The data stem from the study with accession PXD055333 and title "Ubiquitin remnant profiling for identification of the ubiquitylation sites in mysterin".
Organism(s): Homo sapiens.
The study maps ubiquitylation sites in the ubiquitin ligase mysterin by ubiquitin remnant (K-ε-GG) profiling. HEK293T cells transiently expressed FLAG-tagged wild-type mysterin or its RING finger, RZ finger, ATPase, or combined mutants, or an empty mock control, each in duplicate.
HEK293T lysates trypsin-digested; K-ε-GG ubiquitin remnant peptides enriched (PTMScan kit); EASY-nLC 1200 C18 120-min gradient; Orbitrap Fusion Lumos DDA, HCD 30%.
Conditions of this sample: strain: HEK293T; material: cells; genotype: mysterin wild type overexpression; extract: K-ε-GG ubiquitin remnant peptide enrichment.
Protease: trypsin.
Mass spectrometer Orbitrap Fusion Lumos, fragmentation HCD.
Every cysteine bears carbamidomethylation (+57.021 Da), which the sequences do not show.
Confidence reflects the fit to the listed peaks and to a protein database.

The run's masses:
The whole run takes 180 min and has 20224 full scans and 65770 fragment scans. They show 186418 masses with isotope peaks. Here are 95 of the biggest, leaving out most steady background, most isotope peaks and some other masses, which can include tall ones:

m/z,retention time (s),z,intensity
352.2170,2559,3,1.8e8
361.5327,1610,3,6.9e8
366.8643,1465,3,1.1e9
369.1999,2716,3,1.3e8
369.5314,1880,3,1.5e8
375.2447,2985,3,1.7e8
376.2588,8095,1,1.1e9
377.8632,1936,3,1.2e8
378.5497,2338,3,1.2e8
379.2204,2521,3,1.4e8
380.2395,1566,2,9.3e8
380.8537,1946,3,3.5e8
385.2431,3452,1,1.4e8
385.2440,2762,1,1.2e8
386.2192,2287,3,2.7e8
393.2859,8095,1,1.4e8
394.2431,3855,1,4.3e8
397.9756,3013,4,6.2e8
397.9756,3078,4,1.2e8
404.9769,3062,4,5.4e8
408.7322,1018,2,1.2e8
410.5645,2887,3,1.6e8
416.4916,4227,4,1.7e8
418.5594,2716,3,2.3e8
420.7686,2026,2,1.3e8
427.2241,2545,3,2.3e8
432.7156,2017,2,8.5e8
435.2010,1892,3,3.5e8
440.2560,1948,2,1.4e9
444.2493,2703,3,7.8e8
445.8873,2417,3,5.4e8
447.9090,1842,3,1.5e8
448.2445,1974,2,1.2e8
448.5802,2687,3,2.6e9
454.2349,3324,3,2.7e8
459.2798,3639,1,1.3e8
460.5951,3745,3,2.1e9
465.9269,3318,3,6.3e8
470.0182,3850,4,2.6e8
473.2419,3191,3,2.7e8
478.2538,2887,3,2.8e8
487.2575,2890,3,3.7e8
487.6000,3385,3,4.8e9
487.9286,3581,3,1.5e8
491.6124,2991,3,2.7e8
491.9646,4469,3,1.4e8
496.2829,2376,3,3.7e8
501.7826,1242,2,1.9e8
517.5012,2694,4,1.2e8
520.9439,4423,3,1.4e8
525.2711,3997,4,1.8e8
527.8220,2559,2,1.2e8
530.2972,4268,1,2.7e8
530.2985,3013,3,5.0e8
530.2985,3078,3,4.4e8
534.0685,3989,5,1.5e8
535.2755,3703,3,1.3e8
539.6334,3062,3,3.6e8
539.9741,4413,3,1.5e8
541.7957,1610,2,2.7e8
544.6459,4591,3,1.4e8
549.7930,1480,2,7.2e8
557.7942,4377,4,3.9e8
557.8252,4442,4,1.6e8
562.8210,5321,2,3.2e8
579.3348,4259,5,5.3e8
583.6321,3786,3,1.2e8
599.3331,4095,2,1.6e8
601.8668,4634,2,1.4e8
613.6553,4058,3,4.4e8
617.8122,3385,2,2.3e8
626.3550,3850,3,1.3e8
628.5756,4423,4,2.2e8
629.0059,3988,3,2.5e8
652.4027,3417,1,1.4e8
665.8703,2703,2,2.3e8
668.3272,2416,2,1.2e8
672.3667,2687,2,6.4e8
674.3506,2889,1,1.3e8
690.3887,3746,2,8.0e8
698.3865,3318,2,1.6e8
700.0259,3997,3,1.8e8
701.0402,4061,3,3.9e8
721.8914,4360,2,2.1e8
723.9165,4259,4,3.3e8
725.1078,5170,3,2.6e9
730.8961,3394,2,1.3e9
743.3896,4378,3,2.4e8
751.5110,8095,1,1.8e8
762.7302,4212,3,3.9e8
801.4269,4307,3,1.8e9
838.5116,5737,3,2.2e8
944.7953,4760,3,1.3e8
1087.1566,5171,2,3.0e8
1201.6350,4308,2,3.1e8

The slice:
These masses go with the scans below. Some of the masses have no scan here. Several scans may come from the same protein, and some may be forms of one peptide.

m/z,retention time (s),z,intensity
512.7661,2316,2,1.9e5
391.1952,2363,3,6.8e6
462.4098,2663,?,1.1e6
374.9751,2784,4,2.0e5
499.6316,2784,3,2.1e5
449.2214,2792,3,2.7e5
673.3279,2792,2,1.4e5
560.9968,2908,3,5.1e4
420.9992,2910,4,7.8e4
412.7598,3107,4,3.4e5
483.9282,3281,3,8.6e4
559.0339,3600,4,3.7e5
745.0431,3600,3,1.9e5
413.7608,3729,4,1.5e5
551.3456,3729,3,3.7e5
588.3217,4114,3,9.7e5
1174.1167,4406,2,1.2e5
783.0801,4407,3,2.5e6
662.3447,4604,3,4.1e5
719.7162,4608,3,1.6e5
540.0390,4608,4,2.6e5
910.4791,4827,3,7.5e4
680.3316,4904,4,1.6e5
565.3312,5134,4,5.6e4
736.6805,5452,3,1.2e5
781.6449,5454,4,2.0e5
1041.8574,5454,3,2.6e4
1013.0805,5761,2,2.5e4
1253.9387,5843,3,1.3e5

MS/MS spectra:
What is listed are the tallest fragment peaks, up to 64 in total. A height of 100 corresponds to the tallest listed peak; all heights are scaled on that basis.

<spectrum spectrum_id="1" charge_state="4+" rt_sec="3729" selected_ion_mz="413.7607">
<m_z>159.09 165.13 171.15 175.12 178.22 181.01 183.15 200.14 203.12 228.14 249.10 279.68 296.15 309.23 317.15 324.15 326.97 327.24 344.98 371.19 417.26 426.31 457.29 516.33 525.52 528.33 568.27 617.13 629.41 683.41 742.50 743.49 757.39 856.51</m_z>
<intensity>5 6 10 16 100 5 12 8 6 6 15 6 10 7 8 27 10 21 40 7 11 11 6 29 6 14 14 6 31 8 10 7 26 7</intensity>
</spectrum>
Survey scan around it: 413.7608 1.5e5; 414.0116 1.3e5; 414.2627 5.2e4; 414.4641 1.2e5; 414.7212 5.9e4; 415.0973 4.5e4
Peaks accounted for:
m/z 175.12: y1 +R
m/z 417.26: y2 +K(+114.04)
m/z 516.33: y3 +V
m/z 629.41: y4 +L
m/z 742.50: y5 +L
m/z 327.24: b3 +KVV
m/z 426.31: b4 +V
m/z 683.41: b6 +EQ
m/z 309.23: b3-H2O
m/z 371.19: internal-EQL
Ranked matches: {"KVVVEQLNLLVK(+114.04)R": "99%"}
From: Mannose-6-phosphate isomerase (MPI, P34949)
Probable co-eluting peptide: HWPFMVVNDAGRPK [z=4] - b2 324.15, y4 457.29, y5 528.33, b4 568.27, y7 757.39

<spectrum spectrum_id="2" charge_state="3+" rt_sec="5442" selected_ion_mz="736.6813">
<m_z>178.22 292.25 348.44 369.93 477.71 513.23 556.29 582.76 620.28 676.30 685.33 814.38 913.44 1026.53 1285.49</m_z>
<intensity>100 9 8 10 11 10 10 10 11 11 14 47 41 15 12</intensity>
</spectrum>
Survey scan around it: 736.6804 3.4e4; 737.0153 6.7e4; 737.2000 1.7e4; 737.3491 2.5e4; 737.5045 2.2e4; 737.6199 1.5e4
Peaks accounted for:
m/z 556.29: y4
m/z 685.33: y5 +E
m/z 814.38: y6 +E
m/z 913.44: y7 +V
m/z 1026.53: y8 +I
m/z 676.30: b5
m/z 477.71: b7++ +YD
m/z 582.76: b9-H2O++
Ranked matches: {"CSSVK(+114.04)YDVEIVEEYFAR": "90%"}
From: E3 ubiquitin-protein ligase UBR4 (UBR4, Q5T4S7)

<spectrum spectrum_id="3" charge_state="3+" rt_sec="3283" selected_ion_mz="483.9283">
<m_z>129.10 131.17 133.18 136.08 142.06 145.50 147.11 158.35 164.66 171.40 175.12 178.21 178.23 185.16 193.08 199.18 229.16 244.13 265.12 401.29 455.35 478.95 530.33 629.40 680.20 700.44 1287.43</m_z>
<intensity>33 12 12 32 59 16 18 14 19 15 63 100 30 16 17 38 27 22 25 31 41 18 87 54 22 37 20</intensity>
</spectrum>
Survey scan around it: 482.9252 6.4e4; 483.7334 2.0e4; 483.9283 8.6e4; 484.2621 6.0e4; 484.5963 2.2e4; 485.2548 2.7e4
Peaks accounted for:
m/z 175.12: y1 +R
m/z 401.29: y3 +IL
m/z 530.33: y4 +E
m/z 629.40: y5 +V
m/z 700.44: y6 +A
m/z 265.12: a2
m/z 136.08: immonium Y
Ranked matches: {"EYSQK(+114.04)AVEILR": "95%"}
From: E3 ubiquitin-protein ligase UBR4 (UBR4, Q5T4S7)

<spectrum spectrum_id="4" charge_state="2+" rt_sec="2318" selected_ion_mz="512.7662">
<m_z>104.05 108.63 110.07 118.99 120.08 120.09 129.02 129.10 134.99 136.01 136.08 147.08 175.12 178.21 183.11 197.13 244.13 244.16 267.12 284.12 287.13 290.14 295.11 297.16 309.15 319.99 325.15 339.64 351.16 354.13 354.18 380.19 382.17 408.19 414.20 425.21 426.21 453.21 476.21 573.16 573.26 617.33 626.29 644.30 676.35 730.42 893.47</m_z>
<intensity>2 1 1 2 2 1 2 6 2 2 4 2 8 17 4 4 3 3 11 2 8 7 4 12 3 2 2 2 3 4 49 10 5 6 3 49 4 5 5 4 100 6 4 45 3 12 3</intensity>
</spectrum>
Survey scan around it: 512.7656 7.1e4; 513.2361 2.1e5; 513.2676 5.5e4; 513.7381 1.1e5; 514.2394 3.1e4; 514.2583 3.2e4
Peaks accounted for:
m/z 175.12: y1 +R
m/z 617.33: y4 +EK(+114.04)A
m/z 730.42: y5 +L
m/z 893.47: y6 +Y
m/z 295.11: b2 +MY
m/z 408.19: b3 +L
m/z 267.12: a2
m/z 380.19: a3
m/z 104.05: immonium M
m/z 136.08: immonium Y
Ranked matches: {"MYLEK(+114.04)AR": "90%"}
From: Protein Hook homolog 1 (HOOK1, Q9UJC3)

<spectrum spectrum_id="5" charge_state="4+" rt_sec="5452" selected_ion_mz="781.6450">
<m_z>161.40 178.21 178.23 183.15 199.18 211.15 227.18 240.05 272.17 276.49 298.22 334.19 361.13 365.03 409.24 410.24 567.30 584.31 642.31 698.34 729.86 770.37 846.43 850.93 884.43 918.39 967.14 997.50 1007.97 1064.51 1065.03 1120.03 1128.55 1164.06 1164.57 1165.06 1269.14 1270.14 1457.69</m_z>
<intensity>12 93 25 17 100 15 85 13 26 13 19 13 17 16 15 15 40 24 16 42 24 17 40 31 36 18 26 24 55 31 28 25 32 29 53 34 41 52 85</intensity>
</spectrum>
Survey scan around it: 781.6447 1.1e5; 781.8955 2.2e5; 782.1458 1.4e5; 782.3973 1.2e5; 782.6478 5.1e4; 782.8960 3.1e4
Peaks accounted for:
m/z 272.17: y2 +PR
m/z 567.30: y5 +GTH
m/z 698.34: y6 +M
m/z 884.43: y7 +W
m/z 997.50: y8 +L
m/z 1457.69: y12
m/z 1007.97: y16++
m/z 1064.51: y17++ +I
m/z 1128.55: y18++ +Q
m/z 1164.06: y19++ +A
m/z 1269.14: y21++ +PL
m/z 846.43: y21+++
m/z 227.18: b2 +LL
m/z 298.22: b3 +A
m/z 1120.03: y18-NH3++
m/z 1270.14: b22-H2O++
m/z 199.18: a2
m/z 183.15: internal-PL-CO
m/z 211.15: internal-PL
m/z 410.24: internal-PLAQ
Ranked matches: {"LLASSDPLAQIAEDK(+114.04)PYAELWMGTHPR": "99%"}
From: Mannose-6-phosphate isomerase (MPI, P34949)

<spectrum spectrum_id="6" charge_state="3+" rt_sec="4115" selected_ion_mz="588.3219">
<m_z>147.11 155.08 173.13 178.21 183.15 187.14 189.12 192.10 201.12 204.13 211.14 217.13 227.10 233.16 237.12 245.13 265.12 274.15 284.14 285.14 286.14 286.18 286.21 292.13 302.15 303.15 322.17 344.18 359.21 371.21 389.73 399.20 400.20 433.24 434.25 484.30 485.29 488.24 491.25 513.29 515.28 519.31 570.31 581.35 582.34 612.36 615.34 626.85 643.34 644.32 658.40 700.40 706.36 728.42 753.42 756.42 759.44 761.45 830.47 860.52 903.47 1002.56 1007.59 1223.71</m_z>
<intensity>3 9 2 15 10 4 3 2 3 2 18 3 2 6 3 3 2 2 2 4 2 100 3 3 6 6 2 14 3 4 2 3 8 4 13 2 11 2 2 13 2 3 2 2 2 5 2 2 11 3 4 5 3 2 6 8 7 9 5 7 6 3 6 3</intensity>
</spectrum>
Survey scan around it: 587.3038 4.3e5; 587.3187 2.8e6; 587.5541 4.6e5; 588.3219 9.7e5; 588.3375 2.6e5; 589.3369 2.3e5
Peaks accounted for: no assignments
Ranked matches: no confident match

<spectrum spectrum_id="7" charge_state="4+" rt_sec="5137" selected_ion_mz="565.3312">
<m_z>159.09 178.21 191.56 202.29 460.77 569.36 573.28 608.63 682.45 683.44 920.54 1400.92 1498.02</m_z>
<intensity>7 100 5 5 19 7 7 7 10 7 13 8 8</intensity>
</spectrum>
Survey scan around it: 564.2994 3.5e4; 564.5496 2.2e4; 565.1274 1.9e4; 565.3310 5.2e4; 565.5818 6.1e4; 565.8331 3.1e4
Peaks accounted for:
m/z 920.54: y7
m/z 460.77: y7++
m/z 569.36: b5
m/z 682.45: b6 +I
m/z 159.09: immonium W
Ranked matches: {"KVDLIIWEIEVPK(+114.04)HLVGR": "60%"}
From: A-kinase anchor protein 1, mitochondrial (AKAP1, Q92667), if the peptide is right

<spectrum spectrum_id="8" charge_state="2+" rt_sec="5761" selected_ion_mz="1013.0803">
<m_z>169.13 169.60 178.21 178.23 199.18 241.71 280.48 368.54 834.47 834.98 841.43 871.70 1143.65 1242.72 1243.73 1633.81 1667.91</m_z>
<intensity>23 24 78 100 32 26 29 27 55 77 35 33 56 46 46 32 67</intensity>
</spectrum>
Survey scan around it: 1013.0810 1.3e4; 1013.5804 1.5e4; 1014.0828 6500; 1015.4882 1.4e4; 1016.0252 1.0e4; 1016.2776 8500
Peaks accounted for:
m/z 1143.65: y9
m/z 1242.72: y10 +V
m/z 1667.91: y14
m/z 834.47: y14++
m/z 199.18: a2
m/z 834.98: y14++ M+1
m/z 1243.73: y10 M+1
Ranked matches: {"LLMPSQLVSQVGK(+114.04)ELLR": "60%"}
From: DNA damage-inducible transcript 4 protein (DDIT4, Q9NX09), if the peptide is right

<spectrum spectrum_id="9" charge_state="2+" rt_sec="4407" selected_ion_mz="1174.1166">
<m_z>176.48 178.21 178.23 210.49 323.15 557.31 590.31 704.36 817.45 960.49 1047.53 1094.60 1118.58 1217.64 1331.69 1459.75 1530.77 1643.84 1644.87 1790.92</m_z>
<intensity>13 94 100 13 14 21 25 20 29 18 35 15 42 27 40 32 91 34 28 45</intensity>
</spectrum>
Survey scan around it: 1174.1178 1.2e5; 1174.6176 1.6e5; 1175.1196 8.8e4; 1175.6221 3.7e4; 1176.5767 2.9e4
Peaks accounted for:
m/z 590.31: y6
m/z 960.49: y9 +LQE
m/z 1047.53: y10 +S
m/z 1118.58: y11 +A
m/z 1217.64: y12 +V
m/z 1331.69: y13 +N
m/z 1459.75: y14 +Q
m/z 1530.77: y15 +A
m/z 1643.84: y16 +I
m/z 1790.92: y17 +F
m/z 557.31: b4
m/z 817.45: b6 +FI
Ranked matches: {"TK(+114.04)NVFIAQNVASLQELGGSEK": "99%"}
From: E3 ubiquitin-protein ligase UBR4 (UBR4, Q5T4S7)

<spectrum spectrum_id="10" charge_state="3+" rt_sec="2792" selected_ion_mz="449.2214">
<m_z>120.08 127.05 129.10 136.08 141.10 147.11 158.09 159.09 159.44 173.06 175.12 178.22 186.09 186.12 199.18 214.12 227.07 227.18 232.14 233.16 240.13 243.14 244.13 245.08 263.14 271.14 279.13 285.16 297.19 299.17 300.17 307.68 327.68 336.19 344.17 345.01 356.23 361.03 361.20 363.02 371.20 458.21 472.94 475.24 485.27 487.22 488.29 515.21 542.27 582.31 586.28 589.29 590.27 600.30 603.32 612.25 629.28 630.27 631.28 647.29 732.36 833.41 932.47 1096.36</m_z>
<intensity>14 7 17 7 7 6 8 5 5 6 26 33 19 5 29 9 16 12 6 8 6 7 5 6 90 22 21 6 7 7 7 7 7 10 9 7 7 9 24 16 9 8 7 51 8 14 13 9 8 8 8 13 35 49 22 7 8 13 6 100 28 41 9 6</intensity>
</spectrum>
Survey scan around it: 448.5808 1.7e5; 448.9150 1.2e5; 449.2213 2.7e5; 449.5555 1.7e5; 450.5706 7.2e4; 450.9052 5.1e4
Peaks accounted for:
m/z 175.12: y1 +R
m/z 361.20: y2 +W
m/z 475.24: y3 +N
m/z 590.27: y4 +D
m/z 647.29: y5 +G
m/z 356.23: b2 +IK(+114.04)
m/z 485.27: b3 +E
m/z 243.14: b3++
m/z 600.30: b4 +D
m/z 586.28: b9++
m/z 158.09: y1-NH3
m/z 344.17: y2-NH3
m/z 458.21: y3-NH3
m/z 629.28: y5-H2O
m/z 630.27: y5-NH3
m/z 159.09: immonium W
Ranked matches: {"IK(+114.04)EDVGDNWR": "99%"}
From: Protein Hook homolog 1 (HOOK1, Q9UJC3)

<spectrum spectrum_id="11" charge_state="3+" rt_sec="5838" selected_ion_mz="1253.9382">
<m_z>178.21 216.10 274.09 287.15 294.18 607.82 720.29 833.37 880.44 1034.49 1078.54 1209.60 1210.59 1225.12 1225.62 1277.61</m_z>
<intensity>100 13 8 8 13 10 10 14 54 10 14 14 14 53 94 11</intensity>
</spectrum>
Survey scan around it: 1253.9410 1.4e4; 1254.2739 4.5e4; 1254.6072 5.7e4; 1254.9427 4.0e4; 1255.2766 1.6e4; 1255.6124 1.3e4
Peaks accounted for:
m/z 880.44: y8
m/z 1209.60: y11 +TEV
m/z 1078.54: y18++
m/z 1225.12: y21++ +PPV
m/z 216.10: b2 +SQ
m/z 720.29: b6
m/z 833.37: b7 +L
m/z 294.18: internal-PPV
m/z 1210.59: y11 M+1
m/z 1225.62: y21++ M+1
Ranked matches: {"SQEDPYLSIYDPPVPDFTIMK(+114.04)TEVPGSVTEYK": "60%"}
From: Mannose-6-phosphate isomerase (MPI, P34949), if the peptide is right

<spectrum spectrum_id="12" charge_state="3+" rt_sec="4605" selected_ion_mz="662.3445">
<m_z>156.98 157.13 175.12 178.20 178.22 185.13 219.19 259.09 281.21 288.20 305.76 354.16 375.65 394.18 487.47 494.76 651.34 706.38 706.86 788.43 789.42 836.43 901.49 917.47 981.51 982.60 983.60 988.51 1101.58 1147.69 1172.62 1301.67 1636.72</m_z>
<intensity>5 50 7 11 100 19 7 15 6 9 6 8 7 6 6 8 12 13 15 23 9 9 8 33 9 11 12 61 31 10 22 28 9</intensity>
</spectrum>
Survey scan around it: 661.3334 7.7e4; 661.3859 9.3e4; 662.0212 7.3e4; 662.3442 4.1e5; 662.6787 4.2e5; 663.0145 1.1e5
Peaks accounted for:
m/z 175.12: y1 +R
m/z 288.20: y2 +L
m/z 788.43: y5 +K(+114.04)EE
m/z 917.47: y6 +E
m/z 988.51: y7 +A
m/z 494.76: y7++
m/z 1101.58: y8 +L
m/z 1172.62: y9 +A
m/z 1301.67: y10 +E
m/z 651.34: y10++
m/z 836.43: y13++ +ELQ
m/z 185.13: b2 +AL
m/z 706.86: y11-NH3++
m/z 157.13: a2
m/z 259.09: internal-EE
Ranked matches: {"ALEELQEALAEK(+114.04)EELR": "99%"}
From: Protein Hook homolog 1 (HOOK1, Q9UJC3)

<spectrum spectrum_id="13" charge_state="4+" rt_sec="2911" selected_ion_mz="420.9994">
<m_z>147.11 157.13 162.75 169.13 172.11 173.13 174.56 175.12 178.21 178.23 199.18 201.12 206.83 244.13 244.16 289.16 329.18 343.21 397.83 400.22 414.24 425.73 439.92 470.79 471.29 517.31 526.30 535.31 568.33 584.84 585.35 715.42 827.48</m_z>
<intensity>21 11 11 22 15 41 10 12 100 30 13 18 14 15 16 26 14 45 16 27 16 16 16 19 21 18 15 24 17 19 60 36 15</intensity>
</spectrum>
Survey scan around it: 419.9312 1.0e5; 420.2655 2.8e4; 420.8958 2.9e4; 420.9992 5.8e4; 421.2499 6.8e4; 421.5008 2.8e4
Peaks accounted for:
m/z 175.12: y1 +R
m/z 343.21: y3 +PA
m/z 172.11: y3++
m/z 585.35: y5 +NK
m/z 827.48: y6 +K(+114.04)
m/z 414.24: y6++
m/z 470.79: y7++ +L
m/z 535.31: y8++ +E
m/z 584.84: y9++ +V
m/z 201.12: b2 +TV
m/z 329.18: b3 +Q
m/z 400.22: b4 +A
m/z 568.33: y5-NH3
m/z 526.30: y8-H2O++
m/z 173.13: a2
m/z 471.29: y7++ M+1
Ranked matches: {"TVQAIVELK(+114.04)NKPAR": "90%", "TVQAIVELKNK(+114.04)PAR": "5%"}
These differ only in where the modification sits.
From: E3 ubiquitin-protein ligase UBR4 (UBR4, Q5T4S7)

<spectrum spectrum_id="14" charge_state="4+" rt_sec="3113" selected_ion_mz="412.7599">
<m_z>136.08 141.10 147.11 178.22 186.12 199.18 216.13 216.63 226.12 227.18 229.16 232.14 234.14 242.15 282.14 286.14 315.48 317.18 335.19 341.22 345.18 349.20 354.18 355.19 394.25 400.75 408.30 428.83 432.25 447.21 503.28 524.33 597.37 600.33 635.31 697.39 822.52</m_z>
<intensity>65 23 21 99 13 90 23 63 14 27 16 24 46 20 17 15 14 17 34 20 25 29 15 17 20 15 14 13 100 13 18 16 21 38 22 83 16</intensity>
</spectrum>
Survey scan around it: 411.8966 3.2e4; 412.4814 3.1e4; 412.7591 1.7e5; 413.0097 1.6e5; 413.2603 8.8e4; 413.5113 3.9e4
Peaks accounted for:
m/z 147.11: y1 +K
m/z 234.14: y2 +S
m/z 335.19: y3 +T
m/z 432.25: y4 +P
m/z 216.63: y4++
m/z 503.28: y5 +A
m/z 600.33: y6 +P
m/z 697.39: y7 +P
m/z 349.20: y7++
m/z 227.18: b2 +IL
m/z 597.37: b4 +QK(+114.04)
m/z 216.13: y2-H2O
m/z 317.18: y3-H2O
m/z 199.18: a2
m/z 242.15: internal-LQ
m/z 394.25: internal-KPPA
Ranked matches: {"ILQK(+114.04)LIKPPAPTSK": "70%", "ILQKLIK(+114.04)PPAPTSK": "30%"}
These differ only in where the modification sits.
From: E3 ubiquitin-protein ligase UBR4 (UBR4, Q5T4S7)

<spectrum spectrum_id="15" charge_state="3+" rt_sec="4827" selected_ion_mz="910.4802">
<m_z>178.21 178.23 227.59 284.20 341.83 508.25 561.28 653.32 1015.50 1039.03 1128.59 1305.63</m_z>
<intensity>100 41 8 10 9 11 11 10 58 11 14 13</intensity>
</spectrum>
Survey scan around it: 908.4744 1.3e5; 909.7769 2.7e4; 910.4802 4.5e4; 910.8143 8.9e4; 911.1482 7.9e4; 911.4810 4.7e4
Peaks accounted for:
m/z 561.28: y4
m/z 1015.50: y7 +PK(+114.04)D
m/z 508.25: y7++
m/z 1128.59: y8 +L
m/z 284.20: b3 +GLI
Ranked matches: {"GLINTGVLSVGADQYLLPK(+114.04)DYHNK": "60%"}
From: Lysine-specific histone demethylase 2 (KDM1B, Q8NB78), if the peptide is right

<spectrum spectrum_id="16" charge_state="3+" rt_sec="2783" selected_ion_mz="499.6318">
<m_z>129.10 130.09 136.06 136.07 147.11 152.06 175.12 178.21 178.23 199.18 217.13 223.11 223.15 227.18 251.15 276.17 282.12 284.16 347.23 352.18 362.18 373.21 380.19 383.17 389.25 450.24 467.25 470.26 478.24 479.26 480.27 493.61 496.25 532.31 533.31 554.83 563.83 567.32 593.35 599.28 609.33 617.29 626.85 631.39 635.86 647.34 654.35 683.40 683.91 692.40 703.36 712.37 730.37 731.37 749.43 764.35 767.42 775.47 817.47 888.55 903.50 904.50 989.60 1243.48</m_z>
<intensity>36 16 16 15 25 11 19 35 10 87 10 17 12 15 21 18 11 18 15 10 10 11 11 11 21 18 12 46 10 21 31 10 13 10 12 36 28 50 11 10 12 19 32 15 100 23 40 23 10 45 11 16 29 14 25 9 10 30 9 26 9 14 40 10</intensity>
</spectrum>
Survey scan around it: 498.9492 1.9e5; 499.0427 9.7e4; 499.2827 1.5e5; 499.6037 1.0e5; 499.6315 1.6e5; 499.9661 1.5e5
Peaks accounted for:
m/z 147.11: y1 +K
m/z 347.23: y3 +TV
m/z 775.47: y6 +SK(+114.04)V
m/z 888.55: y7 +I
m/z 989.60: y8 +T
m/z 563.83: y9++ +H
m/z 635.86: y11++ +GS
m/z 692.40: y12++ +I
m/z 227.18: b2 +LI
m/z 609.33: b6
m/z 129.10: y1-H2O
m/z 130.09: y1-NH3
m/z 554.83: y9-H2O++
m/z 626.85: y11-H2O++
m/z 683.40: y12-H2O++
m/z 567.32: b10-NH3++
m/z 199.18: a2
m/z 282.12: internal-GSH
m/z 383.17: internal-GSHT
Ranked matches: {"LIGSHTISK(+114.04)VTVK": "99%"}
From: E3 ubiquitin-protein ligase UBR4 (UBR4, Q5T4S7)

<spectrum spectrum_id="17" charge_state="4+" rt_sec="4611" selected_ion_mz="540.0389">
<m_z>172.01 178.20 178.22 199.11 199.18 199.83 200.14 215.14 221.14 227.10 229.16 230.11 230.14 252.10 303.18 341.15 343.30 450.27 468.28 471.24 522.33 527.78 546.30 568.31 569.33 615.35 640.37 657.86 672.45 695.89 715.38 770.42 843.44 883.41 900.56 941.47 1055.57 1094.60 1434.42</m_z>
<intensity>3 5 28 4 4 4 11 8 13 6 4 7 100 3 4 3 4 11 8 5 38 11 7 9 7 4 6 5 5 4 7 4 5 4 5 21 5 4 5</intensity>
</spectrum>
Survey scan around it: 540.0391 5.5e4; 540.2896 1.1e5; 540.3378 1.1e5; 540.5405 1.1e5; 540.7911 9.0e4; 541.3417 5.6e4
Peaks accounted for:
m/z 569.33: y5
m/z 640.37: y6 +A
m/z 941.47: y9 +GDE
m/z 471.24: y9++
m/z 527.78: y10++ +I
m/z 657.86: y12++ +FL
m/z 568.31: b4
m/z 715.38: b5 +F
m/z 843.44: b6 +Q
Ranked matches: {"K(+114.04)VPEFQFLIGDEAATHLK": "90%"}
From: Mannose-6-phosphate isomerase (MPI, P34949)

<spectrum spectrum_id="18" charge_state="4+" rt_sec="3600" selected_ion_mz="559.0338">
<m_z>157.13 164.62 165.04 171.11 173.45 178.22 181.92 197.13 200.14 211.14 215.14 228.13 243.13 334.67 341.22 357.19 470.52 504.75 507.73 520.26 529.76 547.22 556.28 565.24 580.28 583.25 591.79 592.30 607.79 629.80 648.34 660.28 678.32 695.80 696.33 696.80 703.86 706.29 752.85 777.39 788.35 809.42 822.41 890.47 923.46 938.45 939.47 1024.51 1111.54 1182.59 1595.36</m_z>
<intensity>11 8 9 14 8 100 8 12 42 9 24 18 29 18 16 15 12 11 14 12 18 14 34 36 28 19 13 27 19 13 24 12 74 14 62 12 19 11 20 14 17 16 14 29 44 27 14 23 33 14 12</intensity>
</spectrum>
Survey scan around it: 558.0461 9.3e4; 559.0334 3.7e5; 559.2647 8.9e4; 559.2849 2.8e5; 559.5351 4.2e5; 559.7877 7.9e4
Peaks accounted for:
m/z 580.28: y5
m/z 822.41: y6 +K(+114.04)
m/z 923.46: y7 +T
m/z 1024.51: y8 +T
m/z 1111.54: y9 +S
m/z 556.28: y9++
m/z 1182.59: y10 +A
m/z 591.79: y10++
m/z 648.34: y11++ +L
m/z 583.25: b6
m/z 696.33: b7 +L
m/z 809.42: b8 +L
m/z 938.45: b9 +E
m/z 703.86: y12-H2O++
m/z 939.47: y17-H2O++
m/z 565.24: b6-H2O
m/z 678.32: b7-H2O
m/z 215.14: internal-LE-CO
m/z 243.13: internal-LE
Ranked matches: {"AEHASSLLELASTTK(+114.04)CSSVK": "99%"}
From: E3 ubiquitin-protein ligase UBR4 (UBR4, Q5T4S7)

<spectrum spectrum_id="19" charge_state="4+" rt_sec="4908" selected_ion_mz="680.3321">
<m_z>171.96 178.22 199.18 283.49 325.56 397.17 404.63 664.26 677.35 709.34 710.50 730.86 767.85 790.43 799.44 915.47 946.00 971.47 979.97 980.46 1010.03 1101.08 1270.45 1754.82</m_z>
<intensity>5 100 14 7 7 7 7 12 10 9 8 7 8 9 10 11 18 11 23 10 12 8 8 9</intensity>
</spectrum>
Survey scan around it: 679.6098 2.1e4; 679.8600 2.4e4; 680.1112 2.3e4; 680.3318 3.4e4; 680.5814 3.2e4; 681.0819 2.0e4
Peaks accounted for: no assignments
Ranked matches: no confident match

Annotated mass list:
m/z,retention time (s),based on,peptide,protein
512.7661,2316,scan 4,MYLEK(+114.04)AR,HOOK1
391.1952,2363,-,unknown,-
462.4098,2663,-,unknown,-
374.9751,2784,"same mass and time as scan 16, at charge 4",LIGSHTISK(+114.04)VTVK,UBR4
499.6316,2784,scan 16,LIGSHTISK(+114.04)VTVK,UBR4
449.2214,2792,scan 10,IK(+114.04)EDVGDNWR,HOOK1
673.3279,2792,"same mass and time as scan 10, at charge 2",IK(+114.04)EDVGDNWR,HOOK1
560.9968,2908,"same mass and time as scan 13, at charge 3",TVQAIVELK(+114.04)NKPAR (site uncertain),UBR4
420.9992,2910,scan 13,TVQAIVELK(+114.04)NKPAR (site uncertain),UBR4
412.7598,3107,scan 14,ILQK(+114.04)LIKPPAPTSK (site uncertain),UBR4
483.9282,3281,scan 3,EYSQK(+114.04)AVEILR,UBR4
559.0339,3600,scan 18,AEHASSLLELASTTK(+114.04)CSSVK,UBR4
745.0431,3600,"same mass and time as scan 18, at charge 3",AEHASSLLELASTTK(+114.04)CSSVK,UBR4
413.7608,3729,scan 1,KVVVEQLNLLVK(+114.04)R,MPI
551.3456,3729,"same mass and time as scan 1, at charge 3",KVVVEQLNLLVK(+114.04)R,MPI
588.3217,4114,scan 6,unknown,-
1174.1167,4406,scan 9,TK(+114.04)NVFIAQNVASLQELGGSEK,UBR4
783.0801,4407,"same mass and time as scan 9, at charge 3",TK(+114.04)NVFIAQNVASLQELGGSEK,UBR4
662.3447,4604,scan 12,ALEELQEALAEK(+114.04)EELR,HOOK1
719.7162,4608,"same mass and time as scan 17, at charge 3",K(+114.04)VPEFQFLIGDEAATHLK,MPI
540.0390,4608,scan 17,K(+114.04)VPEFQFLIGDEAATHLK,MPI
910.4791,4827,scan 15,GLINTGVLSVGADQYLLPK(+114.04)DYHNK (uncertain),"KDM1B, if the peptide is right"
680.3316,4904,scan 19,unknown,-
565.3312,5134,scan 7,KVDLIIWEIEVPK(+114.04)HLVGR (uncertain),"AKAP1, if the peptide is right"
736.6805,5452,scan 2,CSSVK(+114.04)YDVEIVEEYFAR,UBR4
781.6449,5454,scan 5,LLASSDPLAQIAEDK(+114.04)PYAELWMGTHPR,MPI
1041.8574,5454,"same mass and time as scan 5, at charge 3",LLASSDPLAQIAEDK(+114.04)PYAELWMGTHPR,MPI
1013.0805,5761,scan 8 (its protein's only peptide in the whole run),LLMPSQLVSQVGK(+114.04)ELLR (uncertain),"DDIT4, if the peptide is right (rests on one peptide)"
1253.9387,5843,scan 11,SQEDPYLSIYDPPVPDFTIMK(+114.04)TEVPGSVTEYK (uncertain),"MPI, if the peptide is right"

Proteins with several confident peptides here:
- Scans 1, 5 and 17: 3 peptides of Mannose-6-phosphate isomerase (MPI, P34949). These scans cover residues 30-56, 163-180 and 207-219 of its 423 residues. Scan 11 may belong here too.
- Scans 2, 3, 9, 13, 14, 16 and 18: 7 peptides of E3 ubiquitin-protein ligase UBR4 (UBR4, Q5T4S7). These scans cover residues 235-255, 1065-1096, 3488-3498, 3565-3577, 3598-3611 and 4019-4032 of its 5183 residues.
- Scans 4, 10 and 12: 3 peptides of Protein Hook homolog 1 (HOOK1, Q9UJC3). These scans cover residues 63-72, 183-198 and 608-614 of its 728 residues.